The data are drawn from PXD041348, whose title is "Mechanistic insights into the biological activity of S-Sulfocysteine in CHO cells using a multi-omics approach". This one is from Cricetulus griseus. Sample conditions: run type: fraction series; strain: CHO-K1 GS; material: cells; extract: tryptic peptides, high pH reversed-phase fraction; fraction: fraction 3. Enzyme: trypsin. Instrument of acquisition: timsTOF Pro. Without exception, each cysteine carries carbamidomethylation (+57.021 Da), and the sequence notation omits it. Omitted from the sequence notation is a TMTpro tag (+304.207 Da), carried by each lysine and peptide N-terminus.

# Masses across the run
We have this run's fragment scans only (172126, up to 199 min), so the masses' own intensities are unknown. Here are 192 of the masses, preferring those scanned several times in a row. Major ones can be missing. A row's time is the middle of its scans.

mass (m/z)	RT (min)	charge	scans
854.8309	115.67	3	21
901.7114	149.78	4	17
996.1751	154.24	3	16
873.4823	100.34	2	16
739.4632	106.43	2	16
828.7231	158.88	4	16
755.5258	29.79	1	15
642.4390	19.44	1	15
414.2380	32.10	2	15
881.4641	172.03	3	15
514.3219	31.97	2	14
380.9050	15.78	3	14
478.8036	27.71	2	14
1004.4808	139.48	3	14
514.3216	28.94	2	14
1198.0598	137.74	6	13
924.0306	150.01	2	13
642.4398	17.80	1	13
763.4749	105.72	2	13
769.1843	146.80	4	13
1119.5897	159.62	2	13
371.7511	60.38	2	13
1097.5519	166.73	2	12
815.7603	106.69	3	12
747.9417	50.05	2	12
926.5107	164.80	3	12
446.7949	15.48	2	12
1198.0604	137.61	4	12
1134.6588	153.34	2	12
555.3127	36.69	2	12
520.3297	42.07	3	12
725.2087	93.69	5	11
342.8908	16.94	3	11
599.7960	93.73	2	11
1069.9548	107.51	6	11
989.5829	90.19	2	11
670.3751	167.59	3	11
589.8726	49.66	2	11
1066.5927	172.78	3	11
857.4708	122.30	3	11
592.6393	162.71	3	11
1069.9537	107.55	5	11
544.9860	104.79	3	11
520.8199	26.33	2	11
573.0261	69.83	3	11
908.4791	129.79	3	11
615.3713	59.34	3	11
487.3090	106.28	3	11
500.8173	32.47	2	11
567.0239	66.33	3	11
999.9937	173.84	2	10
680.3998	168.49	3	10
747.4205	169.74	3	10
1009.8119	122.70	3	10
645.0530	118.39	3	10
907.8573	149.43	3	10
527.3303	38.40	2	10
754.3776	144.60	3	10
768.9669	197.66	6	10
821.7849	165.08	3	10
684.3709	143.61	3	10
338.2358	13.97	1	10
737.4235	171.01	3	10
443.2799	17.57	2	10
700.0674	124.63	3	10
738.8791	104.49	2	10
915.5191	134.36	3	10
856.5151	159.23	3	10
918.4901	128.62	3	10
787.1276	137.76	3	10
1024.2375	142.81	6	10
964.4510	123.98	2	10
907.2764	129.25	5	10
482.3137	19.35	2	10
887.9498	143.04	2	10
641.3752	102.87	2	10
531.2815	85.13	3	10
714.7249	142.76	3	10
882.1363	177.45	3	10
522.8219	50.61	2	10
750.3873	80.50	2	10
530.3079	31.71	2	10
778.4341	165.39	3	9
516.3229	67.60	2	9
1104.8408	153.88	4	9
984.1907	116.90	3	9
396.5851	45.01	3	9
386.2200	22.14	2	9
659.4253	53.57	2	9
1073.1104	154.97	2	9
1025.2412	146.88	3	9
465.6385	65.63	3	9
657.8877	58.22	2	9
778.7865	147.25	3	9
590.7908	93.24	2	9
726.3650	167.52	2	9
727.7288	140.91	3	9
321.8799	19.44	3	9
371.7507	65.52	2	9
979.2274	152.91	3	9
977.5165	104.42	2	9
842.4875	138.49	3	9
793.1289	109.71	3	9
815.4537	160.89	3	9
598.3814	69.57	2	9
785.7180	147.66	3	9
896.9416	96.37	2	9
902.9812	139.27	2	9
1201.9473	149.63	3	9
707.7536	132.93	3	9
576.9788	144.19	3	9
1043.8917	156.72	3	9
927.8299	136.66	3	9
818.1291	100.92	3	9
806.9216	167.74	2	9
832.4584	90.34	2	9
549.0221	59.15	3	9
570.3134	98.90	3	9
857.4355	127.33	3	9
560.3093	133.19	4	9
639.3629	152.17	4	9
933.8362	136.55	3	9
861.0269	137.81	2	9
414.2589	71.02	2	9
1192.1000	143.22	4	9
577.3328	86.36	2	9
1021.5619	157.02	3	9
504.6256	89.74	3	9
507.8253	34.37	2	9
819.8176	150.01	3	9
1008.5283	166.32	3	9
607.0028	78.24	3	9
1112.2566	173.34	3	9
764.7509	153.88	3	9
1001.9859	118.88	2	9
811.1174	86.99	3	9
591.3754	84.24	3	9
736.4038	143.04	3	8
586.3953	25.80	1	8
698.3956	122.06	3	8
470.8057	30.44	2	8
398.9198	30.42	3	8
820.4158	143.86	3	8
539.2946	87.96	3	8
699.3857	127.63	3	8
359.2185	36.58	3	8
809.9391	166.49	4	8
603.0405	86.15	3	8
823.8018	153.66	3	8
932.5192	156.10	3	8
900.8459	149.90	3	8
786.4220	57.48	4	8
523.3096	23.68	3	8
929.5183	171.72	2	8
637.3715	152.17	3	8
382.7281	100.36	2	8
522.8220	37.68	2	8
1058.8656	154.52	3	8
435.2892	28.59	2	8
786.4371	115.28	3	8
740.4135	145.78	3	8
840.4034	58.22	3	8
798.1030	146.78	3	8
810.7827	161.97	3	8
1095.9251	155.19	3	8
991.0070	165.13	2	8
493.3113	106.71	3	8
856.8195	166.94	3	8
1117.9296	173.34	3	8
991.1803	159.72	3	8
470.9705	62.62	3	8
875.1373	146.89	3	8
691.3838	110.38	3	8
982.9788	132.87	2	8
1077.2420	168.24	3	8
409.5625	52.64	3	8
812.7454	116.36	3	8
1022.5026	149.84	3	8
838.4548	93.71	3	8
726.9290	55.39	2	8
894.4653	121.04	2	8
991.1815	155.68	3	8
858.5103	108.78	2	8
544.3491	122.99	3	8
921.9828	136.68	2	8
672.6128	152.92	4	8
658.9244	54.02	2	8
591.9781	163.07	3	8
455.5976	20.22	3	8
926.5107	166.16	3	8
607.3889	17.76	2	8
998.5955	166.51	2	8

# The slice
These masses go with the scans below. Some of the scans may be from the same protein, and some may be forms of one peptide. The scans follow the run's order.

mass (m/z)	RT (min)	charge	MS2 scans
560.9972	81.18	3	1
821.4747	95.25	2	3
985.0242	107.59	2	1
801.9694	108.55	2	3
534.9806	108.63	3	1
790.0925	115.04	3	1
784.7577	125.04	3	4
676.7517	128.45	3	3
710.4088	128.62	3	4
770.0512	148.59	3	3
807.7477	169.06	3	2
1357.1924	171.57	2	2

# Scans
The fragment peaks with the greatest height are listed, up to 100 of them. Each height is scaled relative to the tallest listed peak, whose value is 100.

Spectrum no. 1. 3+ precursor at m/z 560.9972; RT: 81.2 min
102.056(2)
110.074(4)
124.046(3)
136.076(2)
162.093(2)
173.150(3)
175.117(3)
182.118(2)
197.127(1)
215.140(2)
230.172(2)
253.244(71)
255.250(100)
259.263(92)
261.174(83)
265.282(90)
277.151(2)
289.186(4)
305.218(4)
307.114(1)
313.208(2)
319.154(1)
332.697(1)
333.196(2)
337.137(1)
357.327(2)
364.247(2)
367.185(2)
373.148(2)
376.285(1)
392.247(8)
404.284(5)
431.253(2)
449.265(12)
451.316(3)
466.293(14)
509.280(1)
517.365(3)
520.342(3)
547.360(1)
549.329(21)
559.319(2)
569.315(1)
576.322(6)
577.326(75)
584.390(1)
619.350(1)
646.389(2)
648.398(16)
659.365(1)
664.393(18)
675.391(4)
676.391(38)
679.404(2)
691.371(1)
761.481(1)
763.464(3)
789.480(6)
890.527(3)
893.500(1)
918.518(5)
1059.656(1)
ID: SGQVLEVSGS(-18.01)K
Certainty: leaning
Alternatives: SGQVLEVS(-18.01)GSK, doubtful
These differ only in where the modification sits.
Protein: Vacuolar proton pump subunit B (Atp6v1b2, A0A061IQ35)
Assigned peaks for the first candidate:
mz,ion
102.056,immonium E
289.186,y3 2+
332.697,y4 2+
364.247,a1
392.247,b1
431.253,b2-H2O
449.265,b2
451.316,y1
520.342,y2
549.329,a3
559.319,b3-H2O
577.326,b3
646.389,y4-H2O
648.398,a4
659.365,b4-NH3
664.393,y4
676.391,b4
761.481,a5
763.464,y5
789.480,b5
890.527,a6
918.518,b6

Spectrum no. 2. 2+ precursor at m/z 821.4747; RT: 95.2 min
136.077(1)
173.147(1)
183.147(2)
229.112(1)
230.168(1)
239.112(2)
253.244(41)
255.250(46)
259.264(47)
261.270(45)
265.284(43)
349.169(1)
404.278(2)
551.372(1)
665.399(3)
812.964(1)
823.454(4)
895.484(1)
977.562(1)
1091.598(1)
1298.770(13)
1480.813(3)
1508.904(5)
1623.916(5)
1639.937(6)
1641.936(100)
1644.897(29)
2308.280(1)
ID: VFNGSGKPID
Certainty: fairly confident
Protein: Vacuolar proton pump subunit B (Atp6v1b2, A0A061IQ35)
Assigned peaks:
mz,ion
404.278,b1
665.399,b3
812.964,prec-NH3 2+
977.562,y7
1091.598,y8
1298.770,b7
1508.904,b9
1641.936,prec

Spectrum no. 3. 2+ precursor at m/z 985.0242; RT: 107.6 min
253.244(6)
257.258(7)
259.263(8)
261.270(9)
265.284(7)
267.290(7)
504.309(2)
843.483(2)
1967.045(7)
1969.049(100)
ID: GAAPELPVPTGGPMAGSR
Certainty: tentative
Protein: Vacuolar proton pump subunit B (Atp6v1b2, A0A061IQ35), if the peptide is right
Assigned peaks:
mz,ion
504.309,b3
843.483,b6
1969.049,prec

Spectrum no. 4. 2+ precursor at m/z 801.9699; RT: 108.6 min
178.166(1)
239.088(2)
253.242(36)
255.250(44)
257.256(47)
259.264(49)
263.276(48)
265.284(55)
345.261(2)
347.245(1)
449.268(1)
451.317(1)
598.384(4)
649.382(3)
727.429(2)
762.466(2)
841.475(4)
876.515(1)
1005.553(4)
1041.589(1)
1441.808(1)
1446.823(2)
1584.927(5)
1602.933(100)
ID: GSLSINEFK
Certainty: fairly confident
Protein: Protein S100-A13 (H671_1g1490, A0A061IR84)
Assigned peaks:
mz,ion
449.268,b2
451.317,y1
598.384,y2
649.382,b4
727.429,y3
762.466,b5
841.475,y4
876.515,b6
1005.553,b7
1041.589,y6
1602.933,prec

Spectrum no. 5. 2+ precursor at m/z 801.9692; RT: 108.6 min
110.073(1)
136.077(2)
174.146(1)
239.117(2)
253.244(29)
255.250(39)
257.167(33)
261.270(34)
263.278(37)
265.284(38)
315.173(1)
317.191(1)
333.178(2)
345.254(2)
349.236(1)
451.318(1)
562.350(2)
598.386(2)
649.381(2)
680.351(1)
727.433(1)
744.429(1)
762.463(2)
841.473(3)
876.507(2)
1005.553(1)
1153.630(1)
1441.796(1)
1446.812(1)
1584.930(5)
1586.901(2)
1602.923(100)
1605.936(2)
The same precursor as scan 4 and at about the same time. The peaks in common include that scan's b4, b5, b6, b7, y1, y2, y3 and y4.
ID: GSLSINEFK
Certainty: fairly confident
Protein: Protein S100-A13 (H671_1g1490, A0A061IR84)
Assigned peaks:
mz,ion
451.318,y1
562.350,b3
598.386,y2
649.381,b4
727.433,y3
762.463,b5
841.473,y4
876.507,b6
1005.553,b7
1602.923,prec

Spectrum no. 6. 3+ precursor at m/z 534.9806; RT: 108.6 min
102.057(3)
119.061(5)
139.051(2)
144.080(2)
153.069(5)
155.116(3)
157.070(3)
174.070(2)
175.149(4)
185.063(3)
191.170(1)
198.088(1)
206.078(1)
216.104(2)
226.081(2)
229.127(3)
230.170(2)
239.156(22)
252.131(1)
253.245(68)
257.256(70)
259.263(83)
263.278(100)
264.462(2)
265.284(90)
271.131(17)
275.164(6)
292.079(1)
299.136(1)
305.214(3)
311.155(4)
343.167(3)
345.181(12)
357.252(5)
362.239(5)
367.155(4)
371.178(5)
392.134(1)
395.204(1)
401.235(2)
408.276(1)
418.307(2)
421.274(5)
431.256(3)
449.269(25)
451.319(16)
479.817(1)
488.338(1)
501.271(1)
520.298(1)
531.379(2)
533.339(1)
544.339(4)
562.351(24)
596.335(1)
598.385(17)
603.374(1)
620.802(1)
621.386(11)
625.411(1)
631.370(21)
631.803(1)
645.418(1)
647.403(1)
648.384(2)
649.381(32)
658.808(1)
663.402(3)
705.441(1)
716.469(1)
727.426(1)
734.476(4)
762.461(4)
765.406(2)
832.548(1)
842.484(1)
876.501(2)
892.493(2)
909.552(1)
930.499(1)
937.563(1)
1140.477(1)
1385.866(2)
The same neutral mass as scan 5, in a different charge state and at about the same time. Recurring here: scan 5's b3, b4, b5, b6, y1, y2 and y3.
ID: GSLSINEFK
Certainty: confident
Protein: Protein S100-A13 (H671_1g1490, A0A061IR84)
Assigned peaks:
mz,ion
305.214,cleaved tag
362.239,b1
401.235,SLSI internal
421.274,a2
431.256,b2-H2O
449.269,b2
451.319,y1
544.339,b3-H2O
562.351,b3
598.385,y2
621.386,a4
631.370,b4-H2O
649.381,b4
727.426,y3
762.461,b5
876.501,b6

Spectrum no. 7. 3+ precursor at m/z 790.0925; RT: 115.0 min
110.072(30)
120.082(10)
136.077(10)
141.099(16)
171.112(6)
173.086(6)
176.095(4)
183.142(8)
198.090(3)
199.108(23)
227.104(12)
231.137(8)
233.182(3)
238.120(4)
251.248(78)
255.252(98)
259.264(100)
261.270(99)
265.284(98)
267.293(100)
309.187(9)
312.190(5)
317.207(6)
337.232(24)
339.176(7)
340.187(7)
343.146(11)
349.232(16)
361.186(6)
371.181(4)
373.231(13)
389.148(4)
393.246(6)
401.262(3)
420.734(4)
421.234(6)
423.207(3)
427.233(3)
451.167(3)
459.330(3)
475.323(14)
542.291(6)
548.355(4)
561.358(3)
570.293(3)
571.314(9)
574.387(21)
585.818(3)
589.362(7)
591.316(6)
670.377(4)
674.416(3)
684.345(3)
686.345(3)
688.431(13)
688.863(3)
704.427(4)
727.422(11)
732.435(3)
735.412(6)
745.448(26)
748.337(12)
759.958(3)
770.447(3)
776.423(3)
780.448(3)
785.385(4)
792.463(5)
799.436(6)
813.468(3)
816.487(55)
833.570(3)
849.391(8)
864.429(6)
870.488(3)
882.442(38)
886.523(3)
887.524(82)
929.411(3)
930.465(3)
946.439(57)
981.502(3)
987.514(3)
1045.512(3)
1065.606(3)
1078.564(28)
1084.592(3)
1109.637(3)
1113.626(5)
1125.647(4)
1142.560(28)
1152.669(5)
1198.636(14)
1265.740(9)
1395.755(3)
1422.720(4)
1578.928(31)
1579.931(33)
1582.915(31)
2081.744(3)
ID: GIVNGAAPELPVPTGGPM(+15.99)AGSR
Certainty: confident
Protein: Vacuolar proton pump subunit B (Atp6v1b2, A0A061IQ35)
Assigned peaks:
mz,ion
340.187,PEL internal
475.323,b2
574.387,b3
684.345,y8-CH4SO
688.431,b4
745.448,b5
748.337,y8
785.385,y9-CH4SO
816.487,b6
849.391,y9
870.488,b7-NH3
882.442,y10-CH4SO
887.524,b7
929.411,y10-NH3
946.439,y10
1045.512,y11
1078.564,y12-CH4SO
1113.626,b9
1142.560,y12

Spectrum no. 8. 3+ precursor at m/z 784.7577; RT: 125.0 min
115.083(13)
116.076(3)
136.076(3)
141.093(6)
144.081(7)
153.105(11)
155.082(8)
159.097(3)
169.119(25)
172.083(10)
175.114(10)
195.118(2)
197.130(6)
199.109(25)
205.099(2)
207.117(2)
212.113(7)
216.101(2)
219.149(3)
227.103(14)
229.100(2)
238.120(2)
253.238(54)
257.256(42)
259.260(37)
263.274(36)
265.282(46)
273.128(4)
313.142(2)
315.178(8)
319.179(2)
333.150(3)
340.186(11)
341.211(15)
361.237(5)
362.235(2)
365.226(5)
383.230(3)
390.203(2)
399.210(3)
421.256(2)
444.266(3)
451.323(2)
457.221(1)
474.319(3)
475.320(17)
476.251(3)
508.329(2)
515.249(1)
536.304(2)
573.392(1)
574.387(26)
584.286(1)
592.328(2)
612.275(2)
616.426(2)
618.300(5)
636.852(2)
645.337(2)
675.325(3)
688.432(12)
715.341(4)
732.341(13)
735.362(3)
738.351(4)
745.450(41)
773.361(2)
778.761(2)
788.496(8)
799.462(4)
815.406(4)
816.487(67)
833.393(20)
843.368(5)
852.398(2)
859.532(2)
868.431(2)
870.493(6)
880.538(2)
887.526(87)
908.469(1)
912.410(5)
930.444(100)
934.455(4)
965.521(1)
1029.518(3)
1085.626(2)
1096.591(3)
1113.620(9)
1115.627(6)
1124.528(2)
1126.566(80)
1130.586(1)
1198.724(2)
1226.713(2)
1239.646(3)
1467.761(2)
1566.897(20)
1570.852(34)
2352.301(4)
Relative to scan 7, this peptide measures about 16.00 Da lighter. The peaks in common include that scan's b2, b3, b4, b5, b6, b7 and b9. Shifted by that mass: that scan's y8 to 732.341, y9 to 833.393, y10 to 930.444, y11 to 1029.518, y12 to 1126.566.
ID: GIVNGAAPELPVPTGGPMAGSR
Certainty: confident
Protein: Vacuolar proton pump subunit B (Atp6v1b2, A0A061IQ35)
Assigned peaks:
mz,ion
155.082,GP internal
197.130,PV internal
199.109,PT internal
227.103,PE internal
229.100,PM internal
340.186,PEL internal
362.235,b1
390.203,y4
475.320,b2
536.304,PELPV internal
574.387,b3
618.300,y6
675.325,y7
688.432,b4
732.341,y8
745.450,b5
778.761,prec-H2O 3+
788.496,a6
799.462,b6-NH3
816.487,b6
833.393,y9
859.532,a7
870.493,b7-NH3
887.526,b7
930.444,y10
1029.518,y11
1085.626,a9
1096.591,b9-NH3
1113.620,b9
1126.566,y12
1226.713,b10
1239.646,y13

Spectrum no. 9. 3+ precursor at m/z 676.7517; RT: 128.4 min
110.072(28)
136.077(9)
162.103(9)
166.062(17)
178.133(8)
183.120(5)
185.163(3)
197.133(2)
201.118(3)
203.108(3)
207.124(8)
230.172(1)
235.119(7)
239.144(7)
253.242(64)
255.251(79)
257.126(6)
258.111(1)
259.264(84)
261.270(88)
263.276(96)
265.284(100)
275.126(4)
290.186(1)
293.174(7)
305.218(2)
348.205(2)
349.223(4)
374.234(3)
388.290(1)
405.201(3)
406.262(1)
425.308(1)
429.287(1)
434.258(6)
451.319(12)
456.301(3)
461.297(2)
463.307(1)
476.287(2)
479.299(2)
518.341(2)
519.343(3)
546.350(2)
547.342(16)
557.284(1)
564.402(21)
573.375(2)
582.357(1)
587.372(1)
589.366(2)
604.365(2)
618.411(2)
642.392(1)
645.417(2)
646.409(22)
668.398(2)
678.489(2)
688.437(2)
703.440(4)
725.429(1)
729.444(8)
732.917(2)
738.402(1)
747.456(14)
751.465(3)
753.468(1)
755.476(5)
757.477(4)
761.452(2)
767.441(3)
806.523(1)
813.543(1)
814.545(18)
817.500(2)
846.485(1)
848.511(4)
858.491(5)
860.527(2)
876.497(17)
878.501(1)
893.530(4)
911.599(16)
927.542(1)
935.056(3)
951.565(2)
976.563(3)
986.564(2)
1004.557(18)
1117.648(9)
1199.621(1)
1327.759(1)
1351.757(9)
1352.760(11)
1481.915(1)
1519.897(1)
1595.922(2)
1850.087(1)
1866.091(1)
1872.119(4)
ID: ELVTEQLPHLLK
Certainty: confident
Protein: Protein S100-A13 (H671_1g1490, A0A061IR84)
Assigned peaks:
mz,ion
110.072,immonium H
348.205,LPH internal
406.262,a1
434.258,b1
451.319,y1
456.301,y5 2+
519.343,a2
547.342,b2
564.402,y2
618.411,a3
646.409,b3
729.444,b4-H2O
732.917,b10 2+
747.456,b4
814.545,y4
858.491,b5-H2O
876.497,b5
911.599,y5
976.563,a6
1004.557,b6
1117.648,b7
1351.757,b9
1352.760,b9 13C
1481.915,y10

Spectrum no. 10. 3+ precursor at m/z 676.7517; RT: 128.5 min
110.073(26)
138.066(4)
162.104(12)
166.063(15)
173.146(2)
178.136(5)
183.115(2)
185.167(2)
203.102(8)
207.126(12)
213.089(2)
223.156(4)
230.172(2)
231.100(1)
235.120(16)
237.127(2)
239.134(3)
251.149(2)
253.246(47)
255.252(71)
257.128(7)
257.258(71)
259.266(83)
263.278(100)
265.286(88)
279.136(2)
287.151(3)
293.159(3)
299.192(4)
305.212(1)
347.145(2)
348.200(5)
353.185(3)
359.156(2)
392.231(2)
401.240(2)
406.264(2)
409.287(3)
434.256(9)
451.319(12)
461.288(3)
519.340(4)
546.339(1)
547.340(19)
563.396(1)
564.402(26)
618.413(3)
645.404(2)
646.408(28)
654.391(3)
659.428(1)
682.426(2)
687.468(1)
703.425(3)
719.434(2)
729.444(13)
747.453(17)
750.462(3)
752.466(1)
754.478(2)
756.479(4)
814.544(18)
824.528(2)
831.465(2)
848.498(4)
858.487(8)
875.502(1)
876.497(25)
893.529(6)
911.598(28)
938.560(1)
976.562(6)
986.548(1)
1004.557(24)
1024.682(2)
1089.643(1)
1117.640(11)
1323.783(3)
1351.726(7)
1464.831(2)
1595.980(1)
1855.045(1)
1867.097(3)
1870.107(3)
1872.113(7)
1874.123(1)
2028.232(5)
The same precursor as scan 9 and at about the same time. The peaks in common include that scan's b4, b5, b6, b7, y1, y2, y4 and y5.
ID: ELVTEQLPHLLK
Certainty: confident
Protein: Protein S100-A13 (H671_1g1490, A0A061IR84)
Assigned peaks:
mz,ion
110.073,immonium H
305.212,cleaved tag
348.200,LPH internal
359.156,TEQ internal
406.264,a1
434.256,b1
451.319,y1
461.288,LPHL internal
519.340,a2
547.340,b2
564.402,y2
618.413,a3
646.408,b3
729.444,b4-H2O
747.453,b4
814.544,y4
848.498,a5
858.487,b5-H2O
876.497,b5
911.598,y5
976.562,a6
986.548,b6-H2O
1004.557,b6
1024.682,y6
1089.643,a7
1117.640,b7
1464.831,b10
2028.232,prec

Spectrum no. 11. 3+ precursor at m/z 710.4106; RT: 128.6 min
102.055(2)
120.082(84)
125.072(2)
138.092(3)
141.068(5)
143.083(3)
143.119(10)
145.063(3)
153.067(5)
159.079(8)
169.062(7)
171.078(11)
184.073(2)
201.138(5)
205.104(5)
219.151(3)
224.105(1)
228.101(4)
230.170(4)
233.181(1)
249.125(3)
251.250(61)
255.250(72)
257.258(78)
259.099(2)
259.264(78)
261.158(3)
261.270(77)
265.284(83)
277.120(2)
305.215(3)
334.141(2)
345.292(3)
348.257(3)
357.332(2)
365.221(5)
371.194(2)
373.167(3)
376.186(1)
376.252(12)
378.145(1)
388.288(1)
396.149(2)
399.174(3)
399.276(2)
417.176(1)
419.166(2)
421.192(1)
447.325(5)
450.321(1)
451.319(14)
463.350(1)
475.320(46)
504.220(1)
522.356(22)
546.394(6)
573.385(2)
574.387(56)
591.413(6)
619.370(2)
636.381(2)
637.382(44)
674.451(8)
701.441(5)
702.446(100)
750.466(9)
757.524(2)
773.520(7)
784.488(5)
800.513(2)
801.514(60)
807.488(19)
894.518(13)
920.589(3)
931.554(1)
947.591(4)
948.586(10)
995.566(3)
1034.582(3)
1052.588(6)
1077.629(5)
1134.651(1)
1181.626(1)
ID: AVVQVFEGTSGIDAK
Certainty: confident
Protein: Vacuolar proton pump subunit B (Atp6v1b2, A0A061IQ35)
Assigned peaks:
mz,ion
102.055,immonium E
120.082,immonium F
249.125,FE-CO internal
277.120,FE internal
305.215,cleaved tag
334.141,FEG internal
348.257,a1
376.186,VFE internal
376.252,b1
447.325,a2
451.319,y1
475.320,b2
522.356,y2
546.394,a3
574.387,b3
619.370,y3-H2O
637.382,y3
674.451,a4
702.446,b4
750.466,y4
773.520,a5
784.488,b5-NH3
801.514,b5
807.488,y5
894.518,y6
920.589,a6
931.554,b6-NH3
948.586,b6
995.566,y7
1034.582,y8-H2O
1052.588,y8
1077.629,b7
1134.651,b8
1181.626,y9

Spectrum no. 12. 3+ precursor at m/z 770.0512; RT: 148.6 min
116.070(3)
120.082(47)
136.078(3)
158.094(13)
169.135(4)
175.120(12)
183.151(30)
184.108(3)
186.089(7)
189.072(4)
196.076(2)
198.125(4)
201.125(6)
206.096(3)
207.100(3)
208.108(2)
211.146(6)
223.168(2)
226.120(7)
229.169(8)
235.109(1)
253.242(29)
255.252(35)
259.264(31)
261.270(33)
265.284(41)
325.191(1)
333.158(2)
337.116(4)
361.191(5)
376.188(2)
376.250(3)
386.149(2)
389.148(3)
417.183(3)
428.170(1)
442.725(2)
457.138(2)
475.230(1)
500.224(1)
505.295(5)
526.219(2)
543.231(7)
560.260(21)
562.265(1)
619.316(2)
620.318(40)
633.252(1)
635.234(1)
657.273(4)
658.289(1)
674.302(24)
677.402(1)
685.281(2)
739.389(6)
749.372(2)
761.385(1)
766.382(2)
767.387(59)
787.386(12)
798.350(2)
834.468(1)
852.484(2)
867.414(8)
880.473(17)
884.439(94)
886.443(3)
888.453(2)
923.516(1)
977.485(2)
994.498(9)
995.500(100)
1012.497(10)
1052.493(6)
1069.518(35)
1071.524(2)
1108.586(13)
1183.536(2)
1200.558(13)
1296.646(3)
ID: AEDFLDIMGQPINPQCR
Certainty: confident
Protein: Vacuolar proton pump subunit B (Atp6v1b2, A0A061IQ35)
Assigned peaks:
mz,ion
120.082,immonium F
158.094,y1-NH3
175.120,y1
186.089,GQ internal
198.125,QP-CO internal
226.120,QP internal
376.188,DFL internal
376.250,b1
386.149,PQC internal
442.725,y7 2+
505.295,b2
543.231,y4-NH3
560.260,y4
620.318,b3
657.273,y5-NH3
674.302,y5
739.389,a4
749.372,b4-H2O
767.387,b4
787.386,y6
867.414,y7-NH3
880.473,b5
884.439,y7
977.485,b6-H2O
995.500,b6
1012.497,y8
1052.493,y9-NH3
1069.518,y9
1108.586,b7
1183.536,y10-NH3
1200.558,y10
1296.646,b9

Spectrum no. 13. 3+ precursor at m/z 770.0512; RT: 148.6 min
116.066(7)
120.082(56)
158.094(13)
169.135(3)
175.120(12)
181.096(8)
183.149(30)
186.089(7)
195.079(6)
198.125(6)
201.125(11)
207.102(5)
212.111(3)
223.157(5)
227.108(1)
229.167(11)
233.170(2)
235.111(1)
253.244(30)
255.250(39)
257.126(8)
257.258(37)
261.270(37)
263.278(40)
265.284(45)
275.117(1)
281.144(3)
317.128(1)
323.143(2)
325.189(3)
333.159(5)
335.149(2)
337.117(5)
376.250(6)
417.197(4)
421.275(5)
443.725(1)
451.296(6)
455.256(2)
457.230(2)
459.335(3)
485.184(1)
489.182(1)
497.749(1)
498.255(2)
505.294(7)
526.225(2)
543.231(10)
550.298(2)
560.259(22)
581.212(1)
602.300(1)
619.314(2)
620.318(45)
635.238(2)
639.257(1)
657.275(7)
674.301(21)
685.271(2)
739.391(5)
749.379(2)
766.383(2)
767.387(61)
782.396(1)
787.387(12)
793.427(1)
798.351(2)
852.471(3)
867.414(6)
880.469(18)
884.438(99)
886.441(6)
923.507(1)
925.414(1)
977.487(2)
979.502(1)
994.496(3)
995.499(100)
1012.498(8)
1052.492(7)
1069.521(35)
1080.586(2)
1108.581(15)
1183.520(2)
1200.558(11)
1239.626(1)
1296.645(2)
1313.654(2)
Same precursor as scan 12 and at about the same time. The peaks in common include scan 12's y1, y4, y5, y6, y7, y8, y9 and y10.
ID: AEDFLDIMGQPINPQCR
Certainty: confident
Protein: Vacuolar proton pump subunit B (Atp6v1b2, A0A061IQ35)
Assigned peaks:
mz,ion
120.082,immonium F
158.094,y1-NH3
175.120,y1
186.089,GQ internal
317.128,MGQ internal
325.189,PIN internal
335.149,y2
376.250,b1
505.294,b2
543.231,y4-NH3
550.298,PINPQ internal
560.259,y4
620.318,b3
657.275,y5-NH3
674.301,y5
739.391,a4
749.379,b4-H2O
767.387,b4
787.387,y6
852.471,a5
867.414,y7-NH3
880.469,b5
884.438,y7
977.487,b6-H2O
995.499,b6
1012.498,y8
1052.492,y9-NH3
1069.521,y9
1080.586,a7
1108.581,b7
1183.520,y10-NH3
1200.558,y10
1239.626,b8
1296.645,b9
1313.654,y11

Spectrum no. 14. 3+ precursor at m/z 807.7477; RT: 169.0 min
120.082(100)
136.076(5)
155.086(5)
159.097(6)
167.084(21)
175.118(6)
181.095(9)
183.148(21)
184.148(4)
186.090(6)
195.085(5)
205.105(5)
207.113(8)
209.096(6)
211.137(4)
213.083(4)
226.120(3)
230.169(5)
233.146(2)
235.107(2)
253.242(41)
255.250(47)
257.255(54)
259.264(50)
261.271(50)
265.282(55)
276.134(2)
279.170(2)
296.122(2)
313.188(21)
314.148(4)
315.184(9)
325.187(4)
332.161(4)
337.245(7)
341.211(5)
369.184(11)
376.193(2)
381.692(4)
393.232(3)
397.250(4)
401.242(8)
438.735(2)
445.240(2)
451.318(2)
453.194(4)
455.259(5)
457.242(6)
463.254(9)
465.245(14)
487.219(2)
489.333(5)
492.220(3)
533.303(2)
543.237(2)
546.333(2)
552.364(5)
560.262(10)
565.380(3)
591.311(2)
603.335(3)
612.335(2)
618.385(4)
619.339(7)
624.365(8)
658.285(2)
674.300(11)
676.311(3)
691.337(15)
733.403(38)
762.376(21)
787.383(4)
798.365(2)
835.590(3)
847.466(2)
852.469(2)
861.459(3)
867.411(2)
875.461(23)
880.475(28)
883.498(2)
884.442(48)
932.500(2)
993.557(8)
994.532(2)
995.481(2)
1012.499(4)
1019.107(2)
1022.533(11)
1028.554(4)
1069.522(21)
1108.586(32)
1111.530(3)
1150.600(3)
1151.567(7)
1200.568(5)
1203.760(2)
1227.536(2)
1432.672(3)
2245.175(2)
Against scan 12, the neutral mass is about 113.09 Da heavier. Recurring here: scan 12's y1, y4, y5, y6, y7, y8, y9 and y10. Shifted by that mass: that scan's b1 to 489.333 (b2 here), b2 to 618.385 (b3 here), b3 to 733.403 (b4 here), b4 to 880.475 (b5 here), b5 to 993.557 (b6 here).
ID: LAEDFLDIMGQPINPQCR
Certainty: confident
Protein: Vacuolar proton pump subunit B (Atp6v1b2, A0A061IQ35)
Assigned peaks:
mz,ion
120.082,immonium F
175.118,y1
325.187,PIN internal
489.333,b2
543.237,y4-NH3
560.262,y4
618.385,b3
674.300,y5
733.403,b4
762.376,y13-H2O 2+
787.383,y6
867.411,y7-NH3
880.475,b5
884.442,y7
993.557,b6
995.481,y8-NH3
1012.499,y8
1069.522,y9
1108.586,b7
1200.568,y10

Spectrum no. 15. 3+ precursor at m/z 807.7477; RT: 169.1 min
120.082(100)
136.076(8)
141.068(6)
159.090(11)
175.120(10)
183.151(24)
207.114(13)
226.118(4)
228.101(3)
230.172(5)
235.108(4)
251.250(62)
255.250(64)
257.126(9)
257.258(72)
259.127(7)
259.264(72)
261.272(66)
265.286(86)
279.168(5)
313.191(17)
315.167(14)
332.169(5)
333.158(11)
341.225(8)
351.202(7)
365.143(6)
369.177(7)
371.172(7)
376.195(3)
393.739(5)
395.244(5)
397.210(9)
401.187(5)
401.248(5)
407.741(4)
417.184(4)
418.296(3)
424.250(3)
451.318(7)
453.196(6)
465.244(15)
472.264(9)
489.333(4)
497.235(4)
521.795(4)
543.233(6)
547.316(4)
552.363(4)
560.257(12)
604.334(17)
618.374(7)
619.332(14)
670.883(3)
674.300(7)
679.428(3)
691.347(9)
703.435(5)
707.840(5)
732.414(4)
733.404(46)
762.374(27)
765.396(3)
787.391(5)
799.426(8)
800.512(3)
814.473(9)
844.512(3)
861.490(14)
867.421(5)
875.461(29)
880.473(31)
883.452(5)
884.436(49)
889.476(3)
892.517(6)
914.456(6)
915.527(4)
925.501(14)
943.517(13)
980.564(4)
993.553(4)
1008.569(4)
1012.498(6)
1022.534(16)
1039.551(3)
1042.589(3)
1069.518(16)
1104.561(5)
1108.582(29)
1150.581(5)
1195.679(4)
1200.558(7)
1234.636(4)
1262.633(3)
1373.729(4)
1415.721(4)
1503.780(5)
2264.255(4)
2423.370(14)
Same precursor as scan 14 and at about the same time. The peaks in common include scan 14's y1, y4, y5, y6, y7, y8, y9 and y10.
ID: LAEDFLDIMGQPINPQCR
Certainty: confident
Protein: Vacuolar proton pump subunit B (Atp6v1b2, A0A061IQ35)
Assigned peaks:
mz,ion
120.082,immonium F
175.120,y1
418.296,b1
489.333,b2
543.233,y4-NH3
560.257,y4
618.374,b3
674.300,y5
733.404,b4
762.374,y13-H2O 2+
787.391,y6
867.421,y7-NH3
880.473,b5
884.436,y7
993.553,b6
1012.498,y8
1069.518,y9
1108.582,b7
1200.558,y10

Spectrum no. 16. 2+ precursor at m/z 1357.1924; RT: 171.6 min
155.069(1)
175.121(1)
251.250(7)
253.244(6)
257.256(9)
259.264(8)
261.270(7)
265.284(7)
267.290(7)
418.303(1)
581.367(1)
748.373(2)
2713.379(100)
ID: IYPEEMIQTGISAIDGMNSIAR
Certainty: tentative
Protein: Vacuolar proton pump subunit B (Atp6v1b2, A0A061IQ35), if the peptide is right
Assigned peaks:
mz,ion
175.121,y1
418.303,b1
581.367,b2
748.373,y7
2713.379,prec

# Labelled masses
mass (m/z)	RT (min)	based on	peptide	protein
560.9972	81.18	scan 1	SGQVLEVSGS(-18.01)K (site uncertain)	Atp6v1b2
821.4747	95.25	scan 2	VFNGSGKPID	Atp6v1b2
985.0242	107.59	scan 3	GAAPELPVPTGGPMAGSR (uncertain)	Atp6v1b2, if the peptide is right
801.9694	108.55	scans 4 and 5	GSLSINEFK	Protein S100-A13 (A0A061IR84)
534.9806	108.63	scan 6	GSLSINEFK	Protein S100-A13 (A0A061IR84)
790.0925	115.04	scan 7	GIVNGAAPELPVPTGGPM(+15.99)AGSR	Atp6v1b2
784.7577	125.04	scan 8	GIVNGAAPELPVPTGGPMAGSR	Atp6v1b2
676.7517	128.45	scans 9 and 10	ELVTEQLPHLLK	Protein S100-A13 (A0A061IR84)
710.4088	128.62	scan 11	AVVQVFEGTSGIDAK	Atp6v1b2
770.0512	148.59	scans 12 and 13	AEDFLDIMGQPINPQCR	Atp6v1b2
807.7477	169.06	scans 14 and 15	LAEDFLDIMGQPINPQCR	Atp6v1b2
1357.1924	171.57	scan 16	IYPEEMIQTGISAIDGMNSIAR (uncertain)	Atp6v1b2, if the peptide is right

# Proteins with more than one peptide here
- Scans 1, 2, 7, 8, 11, 12, 13, 14 and 15: 6 peptides of Vacuolar proton pump subunit B (Atp6v1b2, A0A061IQ35). These scans cover residues 8-29, 83-108, 131-140 and 146-163 of its 511 residues. Scans 3 and 16 may belong here too.
- Scans 4, 5, 6, 9 and 10: 2 peptides of Protein S100-A13 (H671_1g1490, A0A061IR84). These scans cover residues 31-51 of its 234 residues.